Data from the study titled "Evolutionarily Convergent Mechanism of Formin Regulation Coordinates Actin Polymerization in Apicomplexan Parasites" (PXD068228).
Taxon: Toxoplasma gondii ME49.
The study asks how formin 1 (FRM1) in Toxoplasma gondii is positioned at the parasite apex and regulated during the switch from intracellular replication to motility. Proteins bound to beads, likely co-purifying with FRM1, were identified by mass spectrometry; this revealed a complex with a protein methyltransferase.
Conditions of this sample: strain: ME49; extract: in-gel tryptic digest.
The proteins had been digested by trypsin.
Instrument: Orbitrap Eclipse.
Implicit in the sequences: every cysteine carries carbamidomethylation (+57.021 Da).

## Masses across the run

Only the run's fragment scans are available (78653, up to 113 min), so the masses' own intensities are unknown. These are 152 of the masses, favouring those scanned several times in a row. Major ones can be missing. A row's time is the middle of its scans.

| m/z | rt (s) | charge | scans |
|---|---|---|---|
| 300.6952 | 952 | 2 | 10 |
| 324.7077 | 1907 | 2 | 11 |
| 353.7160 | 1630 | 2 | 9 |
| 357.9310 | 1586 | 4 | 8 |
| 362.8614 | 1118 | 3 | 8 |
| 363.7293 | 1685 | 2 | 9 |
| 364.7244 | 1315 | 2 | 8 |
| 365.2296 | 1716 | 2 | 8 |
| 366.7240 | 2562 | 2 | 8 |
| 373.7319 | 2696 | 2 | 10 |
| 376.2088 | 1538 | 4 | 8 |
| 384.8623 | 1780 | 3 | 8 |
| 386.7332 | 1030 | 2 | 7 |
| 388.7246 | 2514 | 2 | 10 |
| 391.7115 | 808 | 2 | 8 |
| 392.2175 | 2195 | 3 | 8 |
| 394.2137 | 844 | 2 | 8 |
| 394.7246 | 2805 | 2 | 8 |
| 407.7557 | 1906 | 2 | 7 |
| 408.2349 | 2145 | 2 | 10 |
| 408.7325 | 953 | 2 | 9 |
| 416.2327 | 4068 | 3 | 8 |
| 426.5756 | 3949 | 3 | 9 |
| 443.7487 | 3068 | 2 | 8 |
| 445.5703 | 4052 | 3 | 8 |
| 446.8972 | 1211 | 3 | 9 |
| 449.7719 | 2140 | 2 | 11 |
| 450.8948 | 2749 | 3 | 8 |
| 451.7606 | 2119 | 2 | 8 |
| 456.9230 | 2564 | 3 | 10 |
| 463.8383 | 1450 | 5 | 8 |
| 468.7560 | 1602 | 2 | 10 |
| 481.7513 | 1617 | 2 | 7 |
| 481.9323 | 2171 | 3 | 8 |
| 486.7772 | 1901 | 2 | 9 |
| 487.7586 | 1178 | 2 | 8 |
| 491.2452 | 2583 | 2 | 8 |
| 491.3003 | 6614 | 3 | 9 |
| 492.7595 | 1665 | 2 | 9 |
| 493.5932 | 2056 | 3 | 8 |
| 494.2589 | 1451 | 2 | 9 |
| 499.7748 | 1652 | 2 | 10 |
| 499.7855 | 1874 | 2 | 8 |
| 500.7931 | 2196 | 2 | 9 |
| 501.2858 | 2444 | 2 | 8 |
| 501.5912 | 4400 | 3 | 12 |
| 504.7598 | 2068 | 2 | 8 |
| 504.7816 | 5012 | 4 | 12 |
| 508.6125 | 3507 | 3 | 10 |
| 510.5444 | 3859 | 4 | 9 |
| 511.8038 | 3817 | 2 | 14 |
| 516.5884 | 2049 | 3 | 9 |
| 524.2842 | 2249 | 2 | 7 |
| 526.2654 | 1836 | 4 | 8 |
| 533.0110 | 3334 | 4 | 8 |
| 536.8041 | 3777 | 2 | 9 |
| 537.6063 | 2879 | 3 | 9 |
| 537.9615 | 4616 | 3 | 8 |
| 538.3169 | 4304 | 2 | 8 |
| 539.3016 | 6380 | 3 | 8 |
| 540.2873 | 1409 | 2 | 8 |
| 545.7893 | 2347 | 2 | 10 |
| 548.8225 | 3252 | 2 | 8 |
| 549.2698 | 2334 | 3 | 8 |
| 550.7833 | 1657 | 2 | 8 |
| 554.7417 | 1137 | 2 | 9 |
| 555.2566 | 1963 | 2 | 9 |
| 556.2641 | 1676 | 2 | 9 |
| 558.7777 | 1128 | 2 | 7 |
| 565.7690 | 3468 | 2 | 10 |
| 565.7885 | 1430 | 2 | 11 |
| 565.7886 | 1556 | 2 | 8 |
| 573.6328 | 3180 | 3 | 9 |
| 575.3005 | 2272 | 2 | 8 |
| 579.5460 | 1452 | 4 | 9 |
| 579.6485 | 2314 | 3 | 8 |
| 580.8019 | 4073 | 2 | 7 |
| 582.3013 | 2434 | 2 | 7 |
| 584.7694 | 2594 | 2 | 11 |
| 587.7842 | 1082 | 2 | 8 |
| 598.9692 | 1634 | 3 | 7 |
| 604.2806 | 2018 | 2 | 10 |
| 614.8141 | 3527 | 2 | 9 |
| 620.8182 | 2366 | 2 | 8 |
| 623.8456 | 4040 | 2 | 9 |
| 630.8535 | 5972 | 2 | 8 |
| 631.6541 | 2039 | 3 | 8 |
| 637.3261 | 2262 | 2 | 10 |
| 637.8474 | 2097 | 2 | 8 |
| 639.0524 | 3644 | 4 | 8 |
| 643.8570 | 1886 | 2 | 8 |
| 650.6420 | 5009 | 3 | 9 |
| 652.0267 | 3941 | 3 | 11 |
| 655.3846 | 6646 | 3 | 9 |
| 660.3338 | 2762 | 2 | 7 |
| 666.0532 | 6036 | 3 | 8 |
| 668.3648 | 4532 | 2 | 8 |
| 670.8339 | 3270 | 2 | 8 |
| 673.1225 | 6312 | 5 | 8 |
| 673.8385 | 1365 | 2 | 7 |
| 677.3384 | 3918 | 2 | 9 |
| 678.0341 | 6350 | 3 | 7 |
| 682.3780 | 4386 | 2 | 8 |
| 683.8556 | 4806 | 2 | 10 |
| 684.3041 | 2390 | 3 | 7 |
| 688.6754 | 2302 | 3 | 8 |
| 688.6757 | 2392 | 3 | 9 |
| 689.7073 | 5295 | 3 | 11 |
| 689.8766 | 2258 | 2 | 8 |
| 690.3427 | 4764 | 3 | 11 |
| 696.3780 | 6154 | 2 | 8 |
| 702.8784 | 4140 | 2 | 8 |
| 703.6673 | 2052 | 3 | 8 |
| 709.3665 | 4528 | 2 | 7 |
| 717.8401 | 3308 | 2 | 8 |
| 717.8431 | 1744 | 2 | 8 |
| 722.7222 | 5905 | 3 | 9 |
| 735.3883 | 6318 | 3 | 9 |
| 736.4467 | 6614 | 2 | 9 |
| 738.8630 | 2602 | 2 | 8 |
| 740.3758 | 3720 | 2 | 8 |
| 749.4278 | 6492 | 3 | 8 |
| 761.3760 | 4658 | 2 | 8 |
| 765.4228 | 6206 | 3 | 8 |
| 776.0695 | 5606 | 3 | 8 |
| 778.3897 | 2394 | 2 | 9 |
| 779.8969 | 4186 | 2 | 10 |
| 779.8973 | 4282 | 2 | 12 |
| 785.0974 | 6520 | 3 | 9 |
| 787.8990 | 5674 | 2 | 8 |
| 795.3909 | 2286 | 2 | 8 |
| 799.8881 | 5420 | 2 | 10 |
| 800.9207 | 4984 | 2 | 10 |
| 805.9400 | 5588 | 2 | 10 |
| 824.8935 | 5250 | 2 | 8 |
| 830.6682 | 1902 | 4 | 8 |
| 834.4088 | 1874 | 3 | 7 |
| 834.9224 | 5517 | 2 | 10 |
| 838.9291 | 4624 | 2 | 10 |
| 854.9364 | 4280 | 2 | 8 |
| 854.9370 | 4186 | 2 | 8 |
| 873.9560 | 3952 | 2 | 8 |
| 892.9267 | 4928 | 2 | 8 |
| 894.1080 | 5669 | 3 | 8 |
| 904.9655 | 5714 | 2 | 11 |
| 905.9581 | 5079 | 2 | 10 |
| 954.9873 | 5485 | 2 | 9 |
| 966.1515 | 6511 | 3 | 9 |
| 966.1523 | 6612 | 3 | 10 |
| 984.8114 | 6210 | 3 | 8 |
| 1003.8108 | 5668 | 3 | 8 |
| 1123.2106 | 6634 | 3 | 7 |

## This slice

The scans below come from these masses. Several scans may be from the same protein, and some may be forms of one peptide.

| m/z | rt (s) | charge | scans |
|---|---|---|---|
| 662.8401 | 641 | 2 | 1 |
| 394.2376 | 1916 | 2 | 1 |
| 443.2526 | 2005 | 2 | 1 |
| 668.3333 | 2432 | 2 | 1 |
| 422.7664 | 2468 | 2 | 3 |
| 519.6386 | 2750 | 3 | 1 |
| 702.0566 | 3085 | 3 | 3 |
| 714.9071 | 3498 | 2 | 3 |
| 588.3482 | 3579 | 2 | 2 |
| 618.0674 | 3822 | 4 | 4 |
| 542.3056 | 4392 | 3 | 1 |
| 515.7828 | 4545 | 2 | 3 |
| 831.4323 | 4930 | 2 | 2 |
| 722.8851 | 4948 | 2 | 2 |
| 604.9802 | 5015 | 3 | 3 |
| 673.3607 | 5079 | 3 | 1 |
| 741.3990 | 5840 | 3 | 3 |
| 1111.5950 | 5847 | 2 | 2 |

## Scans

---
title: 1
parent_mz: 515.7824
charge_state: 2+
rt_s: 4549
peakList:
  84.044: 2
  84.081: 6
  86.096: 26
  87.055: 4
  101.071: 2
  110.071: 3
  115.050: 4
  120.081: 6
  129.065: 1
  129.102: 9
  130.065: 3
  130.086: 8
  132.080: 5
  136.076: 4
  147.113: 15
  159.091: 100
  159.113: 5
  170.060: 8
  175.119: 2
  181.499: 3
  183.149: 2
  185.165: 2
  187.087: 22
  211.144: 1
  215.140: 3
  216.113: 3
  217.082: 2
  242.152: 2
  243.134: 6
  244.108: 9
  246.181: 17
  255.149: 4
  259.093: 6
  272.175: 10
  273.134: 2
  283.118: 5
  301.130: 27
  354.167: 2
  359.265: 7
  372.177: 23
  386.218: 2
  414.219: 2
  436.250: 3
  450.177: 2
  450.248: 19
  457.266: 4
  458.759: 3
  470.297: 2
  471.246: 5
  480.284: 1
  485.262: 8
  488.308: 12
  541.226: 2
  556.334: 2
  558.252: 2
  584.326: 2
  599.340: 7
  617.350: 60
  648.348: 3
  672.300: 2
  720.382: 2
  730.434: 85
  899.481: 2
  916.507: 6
Ion assignments:
  147.113 y1 +K
  246.181 y2 +V
  359.265 y3 +I
  488.308 y4 +E
  617.350 y5 +E
  730.434 y6 +I
  916.507 y7 +W
  458.759 y7^2
  115.050 b2 +GG
  301.130 b3 +W
  672.300 b6 +IEE
  129.102 y1-H2O
  130.086 y1-NH3
  470.297 y4-H2O
  599.340 y5-H2O
  899.481 y7-NH3
  450.248 y7-NH3^2
  283.118 b3-H2O
  87.055 a2
  273.134 a3
  215.140 int(IE-CO)
  216.113 int(GW-CO)
  243.134 int(IE)
  244.108 int(GW)
  259.093 int(EE)
  354.167 int(IEE-H2O)
  372.177 int(IEE)
  471.246 int(EEIV)
  485.262 int(IEEI)
  558.252 int(WIEE)
  84.044 Imm-E-H2O
  84.081 Imm-K-NH3
  86.096 Imm-L/I
  159.091 Imm-W
Peptide: GGWIEEIVK
ID confidence: very high
Protein: Small-subunit processome Utp12 domain-containing protein (TGME49_203370, S8F2W4)

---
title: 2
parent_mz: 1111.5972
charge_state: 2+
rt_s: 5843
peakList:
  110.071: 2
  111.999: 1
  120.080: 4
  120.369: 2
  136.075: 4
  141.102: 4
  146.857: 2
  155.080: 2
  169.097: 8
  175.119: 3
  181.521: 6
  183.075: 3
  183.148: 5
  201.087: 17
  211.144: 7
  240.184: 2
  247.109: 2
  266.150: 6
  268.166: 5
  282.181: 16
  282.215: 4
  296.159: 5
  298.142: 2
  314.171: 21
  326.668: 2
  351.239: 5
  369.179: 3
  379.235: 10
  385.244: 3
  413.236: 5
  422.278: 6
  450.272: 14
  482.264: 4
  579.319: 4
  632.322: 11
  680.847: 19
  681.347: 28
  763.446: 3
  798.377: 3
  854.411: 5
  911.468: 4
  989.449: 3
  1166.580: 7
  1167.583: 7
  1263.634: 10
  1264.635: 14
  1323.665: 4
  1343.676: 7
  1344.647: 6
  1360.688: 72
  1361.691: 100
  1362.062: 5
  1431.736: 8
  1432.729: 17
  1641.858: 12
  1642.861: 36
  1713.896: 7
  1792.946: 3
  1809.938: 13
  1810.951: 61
Ion assignments:
  175.119 y1 +R
  798.377 y8
  911.468 y9 +L
  1166.580 y12 +PSA
  1263.634 y13 +P
  632.322 y13^2
  1360.688 y14 +P
  680.847 y14^2
  1431.736 y15 +A
  1641.858 y17 +PL
  1809.938 y19 +PA
  201.087 b2 +EA
  314.171 b3 +L
  413.236 b4 +V
  1343.676 y14-NH3
  1792.946 y19-NH3
  183.075 b2-H2O
  296.159 b3-H2O
  385.244 a4
  266.150 int(PAP)
  268.166 int(VPA)
  282.181 int(APL)
  379.235 int(PAPL)
  450.272 int(PAPLA)
  120.080 Imm-F
  681.347 y14^2 iso1
  1167.583 y12 iso1
  1264.635 y13 iso1
  1361.691 y14 iso1
Peptide: EALVPAPLAPPPSALSAFSSSGR
ID confidence: very high
Protein: Small-subunit processome Utp12 domain-containing protein (TGME49_203370, S8F2W4)

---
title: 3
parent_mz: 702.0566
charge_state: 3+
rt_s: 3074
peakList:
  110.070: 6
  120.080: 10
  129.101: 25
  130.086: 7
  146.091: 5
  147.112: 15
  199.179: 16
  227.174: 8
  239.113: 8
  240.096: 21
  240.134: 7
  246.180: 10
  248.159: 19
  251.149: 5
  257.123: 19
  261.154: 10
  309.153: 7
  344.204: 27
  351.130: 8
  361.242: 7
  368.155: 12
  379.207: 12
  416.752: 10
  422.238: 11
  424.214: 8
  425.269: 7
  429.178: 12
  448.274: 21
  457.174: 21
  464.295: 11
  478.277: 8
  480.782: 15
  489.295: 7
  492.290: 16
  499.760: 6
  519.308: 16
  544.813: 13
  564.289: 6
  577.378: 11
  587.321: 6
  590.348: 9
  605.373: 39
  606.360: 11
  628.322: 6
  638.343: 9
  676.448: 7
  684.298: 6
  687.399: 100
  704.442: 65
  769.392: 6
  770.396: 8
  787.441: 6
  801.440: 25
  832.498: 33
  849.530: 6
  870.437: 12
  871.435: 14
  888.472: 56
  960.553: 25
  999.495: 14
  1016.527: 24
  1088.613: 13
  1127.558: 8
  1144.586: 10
Ion assignments:
  147.112 y1 +K
  248.159 y2 +T
  361.242 y3 +I
  448.274 y4 +S
  519.308 y5 +A
  590.348 y6 +A
  687.399 y7 +P
  344.204 y7^2
  801.440 y8 +N
  888.472 y9 +S
  1016.527 y10 +Q
  1144.586 y11 +Q
  227.174 b2 +LL
  492.290 b4 +QH
  605.373 b5 +L
  704.442 b6 +V
  832.498 b7 +Q
  416.752 b7^2
  960.553 b8 +Q
  480.782 b8^2
  1088.613 b9 +Q
  544.813 b9^2
  129.101 y1-H2O
  130.086 y1-NH3
  999.495 y10-NH3
  499.760 y10-H2O^2
  1127.558 y11-NH3
  564.289 y11-NH3^2
  199.179 a2
  464.295 a4
  577.378 a5
  676.448 a6
  240.134 int(PAA)
  251.149 int(HL)
  257.123 int(QQ)
  379.207 int(LQH)
  478.277 int(QHLV)
  110.070 Imm-H
Peptide: LLQHLVQQQQSNPAASITK
ID confidence: very high
Protein: Small-subunit processome Utp12 domain-containing protein (TGME49_203370, S8F2W4)

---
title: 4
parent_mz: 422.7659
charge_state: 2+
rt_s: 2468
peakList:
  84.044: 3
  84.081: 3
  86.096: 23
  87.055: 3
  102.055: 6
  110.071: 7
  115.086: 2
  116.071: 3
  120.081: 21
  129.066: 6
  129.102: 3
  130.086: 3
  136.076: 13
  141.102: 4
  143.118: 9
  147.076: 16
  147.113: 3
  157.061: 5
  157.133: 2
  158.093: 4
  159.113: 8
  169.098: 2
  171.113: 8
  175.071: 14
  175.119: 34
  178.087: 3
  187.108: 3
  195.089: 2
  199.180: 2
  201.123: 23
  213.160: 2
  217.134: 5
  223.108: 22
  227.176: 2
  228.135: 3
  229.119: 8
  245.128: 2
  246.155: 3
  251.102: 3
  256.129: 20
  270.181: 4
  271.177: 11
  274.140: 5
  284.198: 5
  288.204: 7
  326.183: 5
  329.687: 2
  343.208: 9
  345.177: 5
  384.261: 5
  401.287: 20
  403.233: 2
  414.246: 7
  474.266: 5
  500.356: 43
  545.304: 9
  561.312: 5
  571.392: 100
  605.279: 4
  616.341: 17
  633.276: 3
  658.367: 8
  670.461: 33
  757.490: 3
Ion assignments:
  175.119 y1 +R
  288.204 y2 +L
  401.287 y3 +I
  500.356 y4 +V
  571.392 y5 +A
  670.461 y6 +V
  757.490 y7 +S
  175.071 b2 +SS
  274.140 b3 +V
  345.177 b4 +A
  158.093 y1-NH3
  271.177 y2-NH3
  384.261 y3-NH3
  157.061 b2-H2O
  256.129 b3-H2O
  147.076 a2
  143.118 int(VA-CO)
  159.113 int(SV-CO)
  169.098 int(SV-H2O)
  171.113 int(VA)
  187.108 int(SV)
  199.180 int(IL-CO)
  213.160 int(VI)
  227.176 int(IL)
  270.181 int(VAV)
  284.198 int(AVI)
  86.096 Imm-L/I
Peptide: SSVAVILR
ID confidence: very high
Protein: Small-subunit processome Utp12 domain-containing protein (TGME49_203370, S8F2W4)
Probable co-eluting peptide: SYATEHGHFPFAPAR [z=4] - y2 246.155, b2 251.102, y3 343.208, y4 414.246, y5 561.312, y6 658.367

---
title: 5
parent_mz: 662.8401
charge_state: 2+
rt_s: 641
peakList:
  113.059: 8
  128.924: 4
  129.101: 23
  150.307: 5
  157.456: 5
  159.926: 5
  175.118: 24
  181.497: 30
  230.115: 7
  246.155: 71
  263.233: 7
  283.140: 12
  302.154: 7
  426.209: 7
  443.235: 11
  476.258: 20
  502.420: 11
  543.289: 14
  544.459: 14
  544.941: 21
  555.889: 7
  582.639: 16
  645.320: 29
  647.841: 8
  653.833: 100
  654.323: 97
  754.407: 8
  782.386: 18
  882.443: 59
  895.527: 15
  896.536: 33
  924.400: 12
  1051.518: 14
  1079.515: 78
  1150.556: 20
Ion assignments:
  175.118 y1 +R
  246.155 y2 +A
  543.289 y5 +PAE
  882.443 y8 +PNQ
  443.235 b4
  654.323 b6 +PN
  782.386 b7 +Q
  1079.515 b10 +PAE
  1150.556 b11 +A
  426.209 b4-NH3
  1051.518 a10
  653.833 parent-H2O^2
Peptide: QSARPNQPAEAR
ID confidence: high
Protein: Small-subunit processome Utp12 domain-containing protein (TGME49_203370, S8F2W4)

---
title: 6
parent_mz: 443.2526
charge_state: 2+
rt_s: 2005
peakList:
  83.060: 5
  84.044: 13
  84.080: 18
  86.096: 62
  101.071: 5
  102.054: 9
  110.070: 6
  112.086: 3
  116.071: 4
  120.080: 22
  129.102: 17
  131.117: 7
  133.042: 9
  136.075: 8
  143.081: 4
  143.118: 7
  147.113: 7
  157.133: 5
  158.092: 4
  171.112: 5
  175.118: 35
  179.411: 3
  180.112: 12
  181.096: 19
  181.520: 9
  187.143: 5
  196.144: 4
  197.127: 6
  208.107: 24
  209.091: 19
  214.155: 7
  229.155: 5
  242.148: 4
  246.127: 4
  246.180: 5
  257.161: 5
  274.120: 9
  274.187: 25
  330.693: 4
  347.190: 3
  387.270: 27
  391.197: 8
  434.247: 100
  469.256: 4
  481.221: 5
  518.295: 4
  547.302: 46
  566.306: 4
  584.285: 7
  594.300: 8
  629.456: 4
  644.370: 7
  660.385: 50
Ion assignments:
  175.118 y1 +R
  274.187 y2 +V
  387.270 y3 +I
  547.302 y4 +C
  660.385 y5 +L
  330.693 y5^2
  158.092 y1-NH3
  257.161 y2-NH3
  208.107 b2-H2O
  209.091 b2-NH3
  481.221 b4-H2O
  594.300 b5-H2O
  101.071 a1
  434.247 parent-H2O^2
  246.127 int(LC-CO)
  274.120 int(LC)
  84.044 Imm-Q-NH3
  86.096 Imm-L/I
  112.086 Imm-R-NH3
  133.042 Imm-C(cam)
Peptide: QPLCIVR
ID confidence: high
Protein: Small-subunit processome Utp12 domain-containing protein (TGME49_203370, S8F2W4)

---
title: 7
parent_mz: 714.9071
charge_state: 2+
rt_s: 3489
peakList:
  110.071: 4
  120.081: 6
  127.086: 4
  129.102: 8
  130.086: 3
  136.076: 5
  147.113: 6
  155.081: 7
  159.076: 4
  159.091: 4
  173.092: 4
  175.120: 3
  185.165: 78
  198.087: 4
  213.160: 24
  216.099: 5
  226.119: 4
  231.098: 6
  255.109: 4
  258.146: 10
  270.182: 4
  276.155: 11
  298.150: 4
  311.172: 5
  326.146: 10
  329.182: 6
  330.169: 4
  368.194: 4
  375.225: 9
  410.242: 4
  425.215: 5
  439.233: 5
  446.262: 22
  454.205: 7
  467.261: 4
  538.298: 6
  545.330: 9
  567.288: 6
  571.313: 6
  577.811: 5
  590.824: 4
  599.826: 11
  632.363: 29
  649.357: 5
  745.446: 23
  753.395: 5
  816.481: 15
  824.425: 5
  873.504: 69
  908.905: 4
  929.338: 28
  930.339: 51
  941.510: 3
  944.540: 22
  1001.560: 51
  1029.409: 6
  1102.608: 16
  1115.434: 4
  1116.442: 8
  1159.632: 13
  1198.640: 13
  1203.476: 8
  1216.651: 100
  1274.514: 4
Ion assignments:
  147.113 y1 +K
  276.155 y2 +E
  375.225 y3 +V
  446.262 y4 +A
  545.330 y5 +V
  632.363 y6 +S
  745.446 y7 +L
  816.481 y8 +A
  873.504 y9 +G
  944.540 y10 +A
  1001.560 y11 +G
  1102.608 y12 +T
  1159.632 y13 +G
  1216.651 y14 +G
  213.160 b2 +LV
  270.182 b3 +G
  129.102 y1-H2O
  130.086 y1-NH3
  258.146 y2-H2O
  571.313 y13-H2O^2
  1198.640 y14-H2O
  599.826 y14-H2O^2
  649.357 y15-H2O^2
  410.242 b5-H2O
  467.261 b6-H2O
  538.298 b7-H2O
  185.165 a2
  159.076 int(GT)
  198.087 int(GGT-H2O)
  216.099 int(GGT)
  329.182 int(GALS)
Peptide: LVGGTGAGALSVAVEK
ID confidence: very high
Protein: Small-subunit processome Utp12 domain-containing protein (TGME49_203370, S8F2W4)

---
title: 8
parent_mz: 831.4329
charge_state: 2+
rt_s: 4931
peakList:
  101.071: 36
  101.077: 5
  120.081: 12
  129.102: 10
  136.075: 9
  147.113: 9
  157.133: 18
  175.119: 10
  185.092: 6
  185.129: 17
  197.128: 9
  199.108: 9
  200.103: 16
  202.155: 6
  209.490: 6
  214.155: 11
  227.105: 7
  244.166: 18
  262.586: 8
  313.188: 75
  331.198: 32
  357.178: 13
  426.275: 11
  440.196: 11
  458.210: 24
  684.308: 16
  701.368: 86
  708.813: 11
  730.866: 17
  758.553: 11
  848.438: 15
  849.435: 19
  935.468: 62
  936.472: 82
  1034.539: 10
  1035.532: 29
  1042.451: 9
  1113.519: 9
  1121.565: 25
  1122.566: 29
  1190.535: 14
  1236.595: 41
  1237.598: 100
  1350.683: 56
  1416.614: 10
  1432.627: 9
Ion assignments:
  147.113 y1 +K
  244.166 y2 +P
  331.198 y3 +S
  701.368 y6 +PCI
  848.438 y7 +F
  935.468 y8 +S
  1034.539 y9 +V
  1121.565 y10 +S
  1236.595 y11 +D
  185.129 b2 +LA
  313.188 b3 +Q
  426.275 b4 +I
  129.102 y1-H2O
  730.866 y13-NH3^2
  157.133 a2
  185.092 int(SP)
  200.103 int(AQ)
  357.178 int(QID)
  458.210 int(PCIS)
  101.071 Imm-Q
  120.081 Imm-F
  1122.566 y10 iso1
Peptide: LAQIDSVSFPCISPK
ID confidence: very high
Protein: Small-subunit processome Utp12 domain-containing protein (TGME49_203370, S8F2W4)

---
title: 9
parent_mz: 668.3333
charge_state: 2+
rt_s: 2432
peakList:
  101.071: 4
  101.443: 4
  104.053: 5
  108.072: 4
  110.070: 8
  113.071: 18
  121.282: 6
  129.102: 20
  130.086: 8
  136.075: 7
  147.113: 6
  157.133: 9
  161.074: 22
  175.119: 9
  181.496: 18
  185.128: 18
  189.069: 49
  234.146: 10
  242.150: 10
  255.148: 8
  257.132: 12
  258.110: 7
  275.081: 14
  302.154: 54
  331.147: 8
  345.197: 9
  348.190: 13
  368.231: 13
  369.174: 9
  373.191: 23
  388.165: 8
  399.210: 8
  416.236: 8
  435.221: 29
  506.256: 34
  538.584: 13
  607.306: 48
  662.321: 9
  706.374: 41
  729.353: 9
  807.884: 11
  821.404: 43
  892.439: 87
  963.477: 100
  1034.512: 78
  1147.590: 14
Ion assignments:
  147.113 y1 +K
  234.146 y2 +S
  348.190 y3 +N
  435.221 y4 +S
  506.256 y5 +A
  607.306 y6 +T
  706.374 y7 +V
  821.404 y8 +D
  892.439 y9 +A
  963.477 y10 +A
  1034.512 y11 +A
  1147.590 y12 +L
  189.069 b2 +GM
  302.154 b3 +L
  373.191 b4 +A
  729.353 b8
  129.102 y1-H2O
  130.086 y1-NH3
  161.074 a2
  345.197 a4
  157.133 int(LA-CO)
  185.128 int(LA)
  258.110 int(AAD)
  104.053 Imm-M
Peptide: GMLAAADVTASNSK
ID confidence: very high
Protein: Small-subunit processome Utp12 domain-containing protein (TGME49_203370, S8F2W4)

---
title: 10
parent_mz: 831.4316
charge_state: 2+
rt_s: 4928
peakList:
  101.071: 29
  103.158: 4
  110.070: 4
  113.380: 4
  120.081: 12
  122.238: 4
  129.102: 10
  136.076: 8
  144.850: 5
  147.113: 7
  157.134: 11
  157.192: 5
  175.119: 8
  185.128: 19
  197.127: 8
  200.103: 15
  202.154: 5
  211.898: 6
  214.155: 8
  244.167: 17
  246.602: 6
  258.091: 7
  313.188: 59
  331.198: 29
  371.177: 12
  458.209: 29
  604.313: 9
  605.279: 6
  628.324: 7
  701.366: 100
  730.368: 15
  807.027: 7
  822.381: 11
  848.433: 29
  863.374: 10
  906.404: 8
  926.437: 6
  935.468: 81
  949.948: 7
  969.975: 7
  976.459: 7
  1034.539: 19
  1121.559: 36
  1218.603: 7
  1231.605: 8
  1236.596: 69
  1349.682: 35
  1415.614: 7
Same precursor as scan 8 and at about the same time. Shared peaks include that scan's y2, y3, y6, y7, y8, y9, y10 and y11.
Ion assignments:
  147.113 y1 +K
  244.167 y2 +P
  331.198 y3 +S
  604.313 y5 +CI
  701.366 y6 +P
  848.433 y7 +F
  935.468 y8 +S
  1034.539 y9 +V
  1121.559 y10 +S
  1236.596 y11 +D
  1349.682 y12 +I
  185.128 b2 +LA
  313.188 b3 +Q
  628.324 b6 +IDS
  129.102 y1-H2O
  730.368 y13-H2O^2
  157.134 a2
  200.103 int(AQ)
  258.091 int(PC)
  371.177 int(PCI)
  458.209 int(PCIS)
  101.071 Imm-Q
  120.081 Imm-F
Peptide: LAQIDSVSFPCISPK
ID confidence: very high
Protein: Small-subunit processome Utp12 domain-containing protein (TGME49_203370, S8F2W4)

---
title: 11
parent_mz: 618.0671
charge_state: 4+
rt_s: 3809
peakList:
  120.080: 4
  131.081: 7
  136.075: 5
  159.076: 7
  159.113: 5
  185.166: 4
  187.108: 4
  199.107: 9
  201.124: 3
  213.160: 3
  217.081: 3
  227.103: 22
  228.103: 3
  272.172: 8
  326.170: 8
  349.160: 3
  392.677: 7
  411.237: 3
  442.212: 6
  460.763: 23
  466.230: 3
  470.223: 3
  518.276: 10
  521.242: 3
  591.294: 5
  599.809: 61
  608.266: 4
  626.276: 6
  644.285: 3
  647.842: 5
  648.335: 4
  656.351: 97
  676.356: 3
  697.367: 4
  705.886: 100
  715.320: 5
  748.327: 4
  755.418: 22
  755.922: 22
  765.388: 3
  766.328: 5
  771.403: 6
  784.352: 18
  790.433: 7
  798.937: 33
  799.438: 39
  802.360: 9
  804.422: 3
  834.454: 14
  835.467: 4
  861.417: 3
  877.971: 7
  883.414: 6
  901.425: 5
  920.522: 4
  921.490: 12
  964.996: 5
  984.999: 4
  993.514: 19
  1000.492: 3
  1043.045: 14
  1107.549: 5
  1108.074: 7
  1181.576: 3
Ion assignments:
  272.172 y2 +PR
  920.522 y7
  460.763 y7^2
  518.276 y8^2 +D
  599.809 y9^2 +Y
  656.351 y10^2 +L
  705.886 y11^2 +V
  755.418 y12^2 +V
  798.937 y13^2 +S
  834.454 y14^2 +A
  877.971 y15^2 +S
  921.490 y16^2 +S
  964.996 y17^2 +S
  993.514 y18^2 +G
  1043.045 y19^2 +V
  159.076 b2 +GT
  715.320 b8
  802.360 b9 +S
  676.356 y5-NH3
  804.422 y6-NH3
  1181.576 y9-NH3
  591.294 y9-NH3^2
  647.842 y10-NH3^2
  697.367 y11-NH3^2
  984.999 y18-NH3^2
  466.230 b5-H2O
  784.352 b9-H2O
  131.081 a2
  159.113 int(SV-CO)
  185.166 int(VL-CO)
  187.108 int(SV)
  199.107 int(TP)
  213.160 int(VL)
  227.103 int(PE)
  326.170 int(PEV)
  470.223 int(PEVGS)
  136.075 Imm-Y
  755.922 y12^2 iso1
  799.438 y13^2 iso1
Peptide: GTPEVGSSSASVVLYDVQHQRPR
ID confidence: very high
Protein: Small-subunit processome Utp12 domain-containing protein (TGME49_203370, S8F2W4)

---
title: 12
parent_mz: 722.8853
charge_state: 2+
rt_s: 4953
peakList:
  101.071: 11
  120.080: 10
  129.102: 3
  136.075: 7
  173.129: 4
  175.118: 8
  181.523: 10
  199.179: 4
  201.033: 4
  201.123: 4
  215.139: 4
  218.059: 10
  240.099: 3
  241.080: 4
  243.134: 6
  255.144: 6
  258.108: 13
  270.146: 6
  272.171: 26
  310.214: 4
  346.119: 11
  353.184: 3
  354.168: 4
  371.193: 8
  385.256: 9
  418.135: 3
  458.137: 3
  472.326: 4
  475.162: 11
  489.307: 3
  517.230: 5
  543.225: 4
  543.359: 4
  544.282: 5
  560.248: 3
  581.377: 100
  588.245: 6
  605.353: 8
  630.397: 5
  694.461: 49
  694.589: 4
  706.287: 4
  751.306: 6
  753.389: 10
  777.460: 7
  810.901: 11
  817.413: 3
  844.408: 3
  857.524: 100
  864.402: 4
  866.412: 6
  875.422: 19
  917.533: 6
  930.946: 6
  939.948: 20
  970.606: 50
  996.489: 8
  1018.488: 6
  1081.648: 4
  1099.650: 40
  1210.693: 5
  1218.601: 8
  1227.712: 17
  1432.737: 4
Ion assignments:
  175.118 y1 +R
  272.171 y2 +P
  385.256 y3 +I
  581.377 y5 +PV
  694.461 y6 +L
  857.524 y7 +Y
  970.606 y8 +L
  1099.650 y9 +E
  1227.712 y10 +Q
  218.059 b2 +GC
  346.119 b3 +Q
  475.162 b4 +E
  588.245 b5 +L
  751.306 b6 +Y
  864.402 b7 +L
  255.144 y2-NH3
  1081.648 y9-H2O
  1210.693 y10-NH3
  605.353 y10-H2O^2
  458.137 b4-NH3
  560.248 a5
  215.139 int(EL-CO)
  240.099 int(QE-H2O)
  243.134 int(EL)
  258.108 int(QE)
  310.214 int(LPV)
  353.184 int(QEL-H2O)
  371.193 int(QEL)
  101.071 Imm-Q
  136.075 Imm-Y
Peptide: GCQELYLPVIPR
ID confidence: very high
Protein: Small-subunit processome Utp12 domain-containing protein (TGME49_203370, S8F2W4)
Probable co-eluting peptide: SSLEEDGDRVDADFSAALLR [z=3] - y4 472.326, y5 543.359, y6 630.397, y7 777.460

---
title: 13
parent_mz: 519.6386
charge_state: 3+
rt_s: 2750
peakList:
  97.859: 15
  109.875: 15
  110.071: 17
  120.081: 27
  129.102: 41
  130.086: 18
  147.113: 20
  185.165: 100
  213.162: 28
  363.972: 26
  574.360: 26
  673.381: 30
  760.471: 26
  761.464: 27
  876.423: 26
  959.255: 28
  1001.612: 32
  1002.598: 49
Compared with scan 7, this peptide measures about 128.09 Da heavier. The peaks in common include that scan's b2 and y1. Moved by the same mass: that scan's y4 to 574.360 (y5 here), y6 to 760.471 (y7 here), y9 to 1001.612 (y10 here).
Ion assignments:
  147.113 y1 +K
  574.360 y5
  760.471 y7 +SV
  1001.612 y10 +GAL
  213.162 b2 +LV
  129.102 y1-H2O
  130.086 y1-NH3
  185.165 a2
Peptide: LVGGTGAGALSVAVEKK
ID confidence: high
Protein: Small-subunit processome Utp12 domain-containing protein (TGME49_203370, S8F2W4)

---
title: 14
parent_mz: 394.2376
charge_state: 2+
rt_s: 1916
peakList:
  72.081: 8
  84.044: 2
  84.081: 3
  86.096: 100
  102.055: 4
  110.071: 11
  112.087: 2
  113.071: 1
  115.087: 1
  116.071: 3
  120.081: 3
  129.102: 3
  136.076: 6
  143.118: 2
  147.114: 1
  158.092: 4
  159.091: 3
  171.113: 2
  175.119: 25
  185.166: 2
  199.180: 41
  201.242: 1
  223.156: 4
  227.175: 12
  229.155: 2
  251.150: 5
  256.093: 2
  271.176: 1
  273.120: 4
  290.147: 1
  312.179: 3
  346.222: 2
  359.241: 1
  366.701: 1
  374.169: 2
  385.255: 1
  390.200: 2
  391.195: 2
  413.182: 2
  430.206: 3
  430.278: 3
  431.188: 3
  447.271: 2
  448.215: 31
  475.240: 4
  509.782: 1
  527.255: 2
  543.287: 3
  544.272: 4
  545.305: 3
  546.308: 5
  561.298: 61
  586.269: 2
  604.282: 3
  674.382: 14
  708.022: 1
Ion assignments:
  175.119 y1 +R
  290.147 y2 +D
  391.195 y3 +T
  448.215 y4 +G
  561.298 y5 +I
  674.382 y6 +L
  227.175 b2 +LL
  158.092 y1-NH3
  273.120 y2-NH3
  374.169 y3-NH3
  430.206 y4-H2O
  431.188 y4-NH3
  543.287 y5-H2O
  544.272 y5-NH3
  199.180 a2
  143.118 int(IG-CO)
  171.113 int(IG)
  86.096 Imm-L/I
  112.087 Imm-R-NH3
Peptide: LLIGTDR
ID confidence: very high
Protein: Small-subunit processome Utp12 domain-containing protein (TGME49_203370, S8F2W4)

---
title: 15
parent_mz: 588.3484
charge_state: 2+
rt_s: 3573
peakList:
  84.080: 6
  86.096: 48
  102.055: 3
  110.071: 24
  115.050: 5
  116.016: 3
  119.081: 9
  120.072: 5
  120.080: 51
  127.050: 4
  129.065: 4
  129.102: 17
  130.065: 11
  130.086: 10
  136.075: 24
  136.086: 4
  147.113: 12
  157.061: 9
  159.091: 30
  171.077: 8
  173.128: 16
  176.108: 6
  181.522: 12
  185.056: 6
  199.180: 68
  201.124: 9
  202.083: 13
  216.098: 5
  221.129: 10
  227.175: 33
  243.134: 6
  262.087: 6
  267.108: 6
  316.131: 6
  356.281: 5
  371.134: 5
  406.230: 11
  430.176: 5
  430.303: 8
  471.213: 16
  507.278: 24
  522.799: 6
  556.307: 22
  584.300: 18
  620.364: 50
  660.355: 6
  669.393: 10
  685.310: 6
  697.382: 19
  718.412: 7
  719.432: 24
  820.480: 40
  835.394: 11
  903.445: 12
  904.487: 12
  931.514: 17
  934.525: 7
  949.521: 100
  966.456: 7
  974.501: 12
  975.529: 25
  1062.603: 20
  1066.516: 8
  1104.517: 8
Ion assignments:
  147.113 y1 +K
  406.230 y4 +STA
  507.278 y5 +T
  620.364 y6 +L
  719.432 y7 +V
  820.480 y8 +T
  949.521 y9 +E
  1062.603 y10 +L
  227.175 b2 +LL
  129.102 y1-H2O
  130.086 y1-NH3
  201.124 y2-NH3
  931.514 y9-H2O
  522.799 y10-H2O^2
  199.180 a2
  243.134 int(LE)
  84.080 Imm-K-NH3
  86.096 Imm-L/I
  102.055 Imm-E
Peptide: LLETVLTSTAK
ID confidence: very high
Protein: Small-subunit processome Utp12 domain-containing protein (TGME49_203370, S8F2W4)

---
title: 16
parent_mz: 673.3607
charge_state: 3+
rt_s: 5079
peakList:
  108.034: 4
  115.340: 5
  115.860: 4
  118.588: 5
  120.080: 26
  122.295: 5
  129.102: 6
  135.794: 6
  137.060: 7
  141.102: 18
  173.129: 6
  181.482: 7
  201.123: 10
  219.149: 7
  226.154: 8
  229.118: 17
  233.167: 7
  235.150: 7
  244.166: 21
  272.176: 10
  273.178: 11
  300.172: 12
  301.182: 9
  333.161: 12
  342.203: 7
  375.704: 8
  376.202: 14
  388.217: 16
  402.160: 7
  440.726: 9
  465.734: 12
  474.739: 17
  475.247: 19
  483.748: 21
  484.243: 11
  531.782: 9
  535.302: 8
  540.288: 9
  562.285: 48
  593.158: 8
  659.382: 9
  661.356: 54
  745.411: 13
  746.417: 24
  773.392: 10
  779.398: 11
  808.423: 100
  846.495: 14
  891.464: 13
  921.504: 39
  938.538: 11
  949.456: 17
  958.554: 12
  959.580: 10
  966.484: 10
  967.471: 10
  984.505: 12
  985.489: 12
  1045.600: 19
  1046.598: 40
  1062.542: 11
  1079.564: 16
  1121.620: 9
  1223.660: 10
Ion assignments:
  244.166 y2 +PK
  301.182 y3 +G
  388.217 y4 +S
  475.247 y5 +S
  562.285 y6 +S
  661.356 y7 +V
  808.423 y8 +F
  921.504 y9 +L
  1121.620 y11 +SL
  984.505 b9
  129.102 y1-H2O
  226.154 y2-H2O
  659.382 y13-H2O^2
  333.161 b6-H2O^2
  779.398 b7-NH3
  440.726 b8-NH3^2
  966.484 b9-H2O
  967.471 b9-NH3
  483.748 b9-H2O^2
  484.243 b9-NH3^2
  1079.564 b10-H2O
  540.288 b10-H2O^2
  173.129 int(SL-CO)
  201.123 int(SL)
  120.080 Imm-F
Peptide: QFVGHNITSLLFVSSSGPK
ID confidence: very high
Protein: Small-subunit processome Utp12 domain-containing protein (TGME49_203370, S8F2W4)

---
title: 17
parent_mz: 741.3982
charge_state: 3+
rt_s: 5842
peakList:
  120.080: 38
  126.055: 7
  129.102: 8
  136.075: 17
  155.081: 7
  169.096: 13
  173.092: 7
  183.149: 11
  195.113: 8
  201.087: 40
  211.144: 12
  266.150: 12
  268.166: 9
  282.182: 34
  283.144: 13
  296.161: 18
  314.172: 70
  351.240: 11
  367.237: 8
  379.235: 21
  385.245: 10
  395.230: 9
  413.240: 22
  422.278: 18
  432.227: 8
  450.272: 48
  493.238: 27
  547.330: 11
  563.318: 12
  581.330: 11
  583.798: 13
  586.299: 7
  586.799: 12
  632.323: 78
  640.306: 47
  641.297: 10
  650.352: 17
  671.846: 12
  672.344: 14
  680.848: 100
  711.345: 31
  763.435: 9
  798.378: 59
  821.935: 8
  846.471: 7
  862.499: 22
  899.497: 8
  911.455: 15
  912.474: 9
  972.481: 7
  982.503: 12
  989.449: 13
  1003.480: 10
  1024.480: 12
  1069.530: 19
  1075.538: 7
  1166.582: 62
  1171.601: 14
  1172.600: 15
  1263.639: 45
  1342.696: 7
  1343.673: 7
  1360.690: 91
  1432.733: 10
The same neutral mass as scan 2, in a different charge state and at about the same time. Recurring here: scan 2's b4, y8, y9, y12, y13, y13^2, y14 and y14^2.
Ion assignments:
  493.238 y5
  640.306 y6 +F
  711.345 y7 +A
  798.378 y8 +S
  911.455 y9 +L
  982.503 y10 +A
  1069.530 y11 +S
  1166.582 y12 +P
  583.798 y12^2
  1263.639 y13 +P
  632.323 y13^2
  1360.690 y14 +P
  680.848 y14^2
  201.087 b2 +EA
  314.172 b3 +L
  413.240 b4 +V
  581.330 b6 +PA
  862.499 b9 +PLA
  1343.673 y14-NH3
  671.846 y14-H2O^2
  296.161 b3-H2O
  395.230 b4-H2O
  563.318 b6-H2O
  173.092 a2
  385.245 a4
  169.096 int(PA)
  183.149 int(PL-CO)
  195.113 int(PP)
  211.144 int(PL)
  266.150 int(PAP)
  268.166 int(VPA)
  282.182 int(APL)
  379.235 int(PAPL)
  450.272 int(PAPLA)
  120.080 Imm-F
  672.344 y14-H2O^2 iso1
Peptide: EALVPAPLAPPPSALSAFSSSGR
ID confidence: very high
Protein: Small-subunit processome Utp12 domain-containing protein (TGME49_203370, S8F2W4)

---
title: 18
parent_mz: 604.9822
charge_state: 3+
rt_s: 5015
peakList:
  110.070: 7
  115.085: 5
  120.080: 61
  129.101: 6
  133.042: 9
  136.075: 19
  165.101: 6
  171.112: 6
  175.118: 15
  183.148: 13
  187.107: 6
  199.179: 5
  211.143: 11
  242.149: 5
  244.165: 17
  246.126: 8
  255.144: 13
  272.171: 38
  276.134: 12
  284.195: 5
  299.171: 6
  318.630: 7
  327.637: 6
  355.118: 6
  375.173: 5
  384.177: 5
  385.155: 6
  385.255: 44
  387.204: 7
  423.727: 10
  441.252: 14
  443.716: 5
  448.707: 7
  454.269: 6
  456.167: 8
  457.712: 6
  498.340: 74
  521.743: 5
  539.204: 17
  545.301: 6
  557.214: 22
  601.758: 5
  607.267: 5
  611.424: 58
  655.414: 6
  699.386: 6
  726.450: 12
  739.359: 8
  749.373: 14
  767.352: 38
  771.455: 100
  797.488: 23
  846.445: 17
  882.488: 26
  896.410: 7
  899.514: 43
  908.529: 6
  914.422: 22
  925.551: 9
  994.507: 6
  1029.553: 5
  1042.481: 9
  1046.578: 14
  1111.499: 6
Ion assignments:
  175.118 y1 +R
  272.171 y2 +P
  385.255 y3 +L
  498.340 y4 +L
  611.424 y5 +L
  771.455 y6 +C
  899.514 y7 +Q
  1046.578 y8 +F
  355.118 b3 +GCH
  456.167 b4 +T
  557.214 b5 +T
  327.637 b6^2 +P
  767.352 b7 +L
  384.177 b7^2
  914.422 b8 +F
  457.712 b8^2
  1042.481 b9 +Q
  521.743 b9^2
  601.758 b10^2 +C
  255.144 y2-NH3
  882.488 y7-NH3
  1029.553 y8-NH3
  539.204 b5-H2O
  318.630 b6-H2O^2
  375.173 b7-H2O^2
  896.410 b8-H2O
  448.707 b8-H2O^2
  739.359 a7
  183.148 int(PL-CO)
  211.143 int(PL)
  276.134 int(FQ)
  387.204 int(CLL)
  110.070 Imm-H
  120.080 Imm-F
  133.042 Imm-C(cam)
Peptide: GCHTTPLFQCLLLPR
ID confidence: very high
Protein: Small-subunit processome Utp12 domain-containing protein (TGME49_203370, S8F2W4)

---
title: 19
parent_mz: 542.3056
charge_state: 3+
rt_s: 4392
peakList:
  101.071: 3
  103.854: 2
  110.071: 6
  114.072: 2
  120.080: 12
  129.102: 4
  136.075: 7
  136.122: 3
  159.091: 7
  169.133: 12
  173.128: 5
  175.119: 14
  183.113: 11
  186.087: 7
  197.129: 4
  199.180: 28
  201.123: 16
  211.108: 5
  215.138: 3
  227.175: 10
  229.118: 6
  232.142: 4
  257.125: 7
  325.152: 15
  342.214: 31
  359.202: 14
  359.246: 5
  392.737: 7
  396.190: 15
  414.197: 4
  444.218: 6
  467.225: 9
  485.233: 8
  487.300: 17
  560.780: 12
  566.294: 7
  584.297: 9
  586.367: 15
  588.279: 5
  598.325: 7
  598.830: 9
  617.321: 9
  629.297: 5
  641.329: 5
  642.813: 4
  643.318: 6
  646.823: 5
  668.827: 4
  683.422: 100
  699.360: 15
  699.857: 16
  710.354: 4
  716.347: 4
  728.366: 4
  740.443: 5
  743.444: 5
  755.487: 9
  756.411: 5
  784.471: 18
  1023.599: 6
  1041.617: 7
Ion assignments:
  175.119 y1 +R
  359.246 y3 +AL
  487.300 y4 +Q
  586.367 y5 +V
  683.422 y6 +P
  342.214 y6^2
  784.471 y7 +T
  392.737 y7^2
  1041.617 y10 +GSL
  229.118 b2 +EV
  414.197 b4 +NA
  485.233 b5 +A
  584.297 b6 +V
  641.329 b7 +G
  728.366 b8 +S
  1023.599 y10-H2O
  211.108 b2-H2O
  325.152 b3-H2O
  396.190 b4-H2O
  467.225 b5-H2O
  566.294 b6-H2O
  710.354 b8-H2O
  201.123 a2
  169.133 int(PV-CO)
  186.087 int(NA)
  197.129 int(PV)
  215.138 int(LT)
  257.125 int(NAA)
  101.071 Imm-Q
Peptide: EVNAAVGSLTPVQALR
ID confidence: very high
Protein: Small-subunit processome Utp12 domain-containing protein (TGME49_203370, S8F2W4)

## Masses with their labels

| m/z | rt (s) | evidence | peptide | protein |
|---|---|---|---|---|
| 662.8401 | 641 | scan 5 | QSARPNQPAEAR | Small-subunit processome Utp12 domain-containing protein (S8F2W4) |
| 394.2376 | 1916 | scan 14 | LLIGTDR | Small-subunit processome Utp12 domain-containing protein (S8F2W4) |
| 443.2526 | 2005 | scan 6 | QPLCIVR | Small-subunit processome Utp12 domain-containing protein (S8F2W4) |
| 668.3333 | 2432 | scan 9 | GMLAAADVTASNSK | Small-subunit processome Utp12 domain-containing protein (S8F2W4) |
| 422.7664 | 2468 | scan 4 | SSVAVILR | Small-subunit processome Utp12 domain-containing protein (S8F2W4) |
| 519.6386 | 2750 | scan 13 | LVGGTGAGALSVAVEKK | Small-subunit processome Utp12 domain-containing protein (S8F2W4) |
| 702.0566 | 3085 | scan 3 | LLQHLVQQQQSNPAASITK | Small-subunit processome Utp12 domain-containing protein (S8F2W4) |
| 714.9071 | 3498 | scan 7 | LVGGTGAGALSVAVEK | Small-subunit processome Utp12 domain-containing protein (S8F2W4) |
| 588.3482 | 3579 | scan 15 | LLETVLTSTAK | Small-subunit processome Utp12 domain-containing protein (S8F2W4) |
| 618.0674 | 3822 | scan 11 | GTPEVGSSSASVVLYDVQHQRPR | Small-subunit processome Utp12 domain-containing protein (S8F2W4) |
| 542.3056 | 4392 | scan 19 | EVNAAVGSLTPVQALR | Small-subunit processome Utp12 domain-containing protein (S8F2W4) |
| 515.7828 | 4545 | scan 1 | GGWIEEIVK | Small-subunit processome Utp12 domain-containing protein (S8F2W4) |
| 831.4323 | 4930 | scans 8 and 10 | LAQIDSVSFPCISPK | Small-subunit processome Utp12 domain-containing protein (S8F2W4) |
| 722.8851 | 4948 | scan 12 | GCQELYLPVIPR | Small-subunit processome Utp12 domain-containing protein (S8F2W4) |
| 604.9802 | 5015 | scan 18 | GCHTTPLFQCLLLPR | Small-subunit processome Utp12 domain-containing protein (S8F2W4) |
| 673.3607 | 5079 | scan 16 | QFVGHNITSLLFVSSSGPK | Small-subunit processome Utp12 domain-containing protein (S8F2W4) |
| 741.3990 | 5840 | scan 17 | EALVPAPLAPPPSALSAFSSSGR | Small-subunit processome Utp12 domain-containing protein (S8F2W4) |
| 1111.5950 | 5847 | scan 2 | EALVPAPLAPPPSALSAFSSSGR | Small-subunit processome Utp12 domain-containing protein (S8F2W4) |

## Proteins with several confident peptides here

- Scans 1, 2, 3, 4, 5, 6, 7, 8, 9, 10, 11, 12, 13, 14, 15, 16, 17, 18 and 19: 17 peptides of Small-subunit processome Utp12 domain-containing protein (TGME49_203370, S8F2W4). These scans cover residues 11-33, 101-119, 125-145, 248-270, 273-289, 409-423, 469-502, 508-519, 623-630, 640-650 and 654-697 of its 774 residues.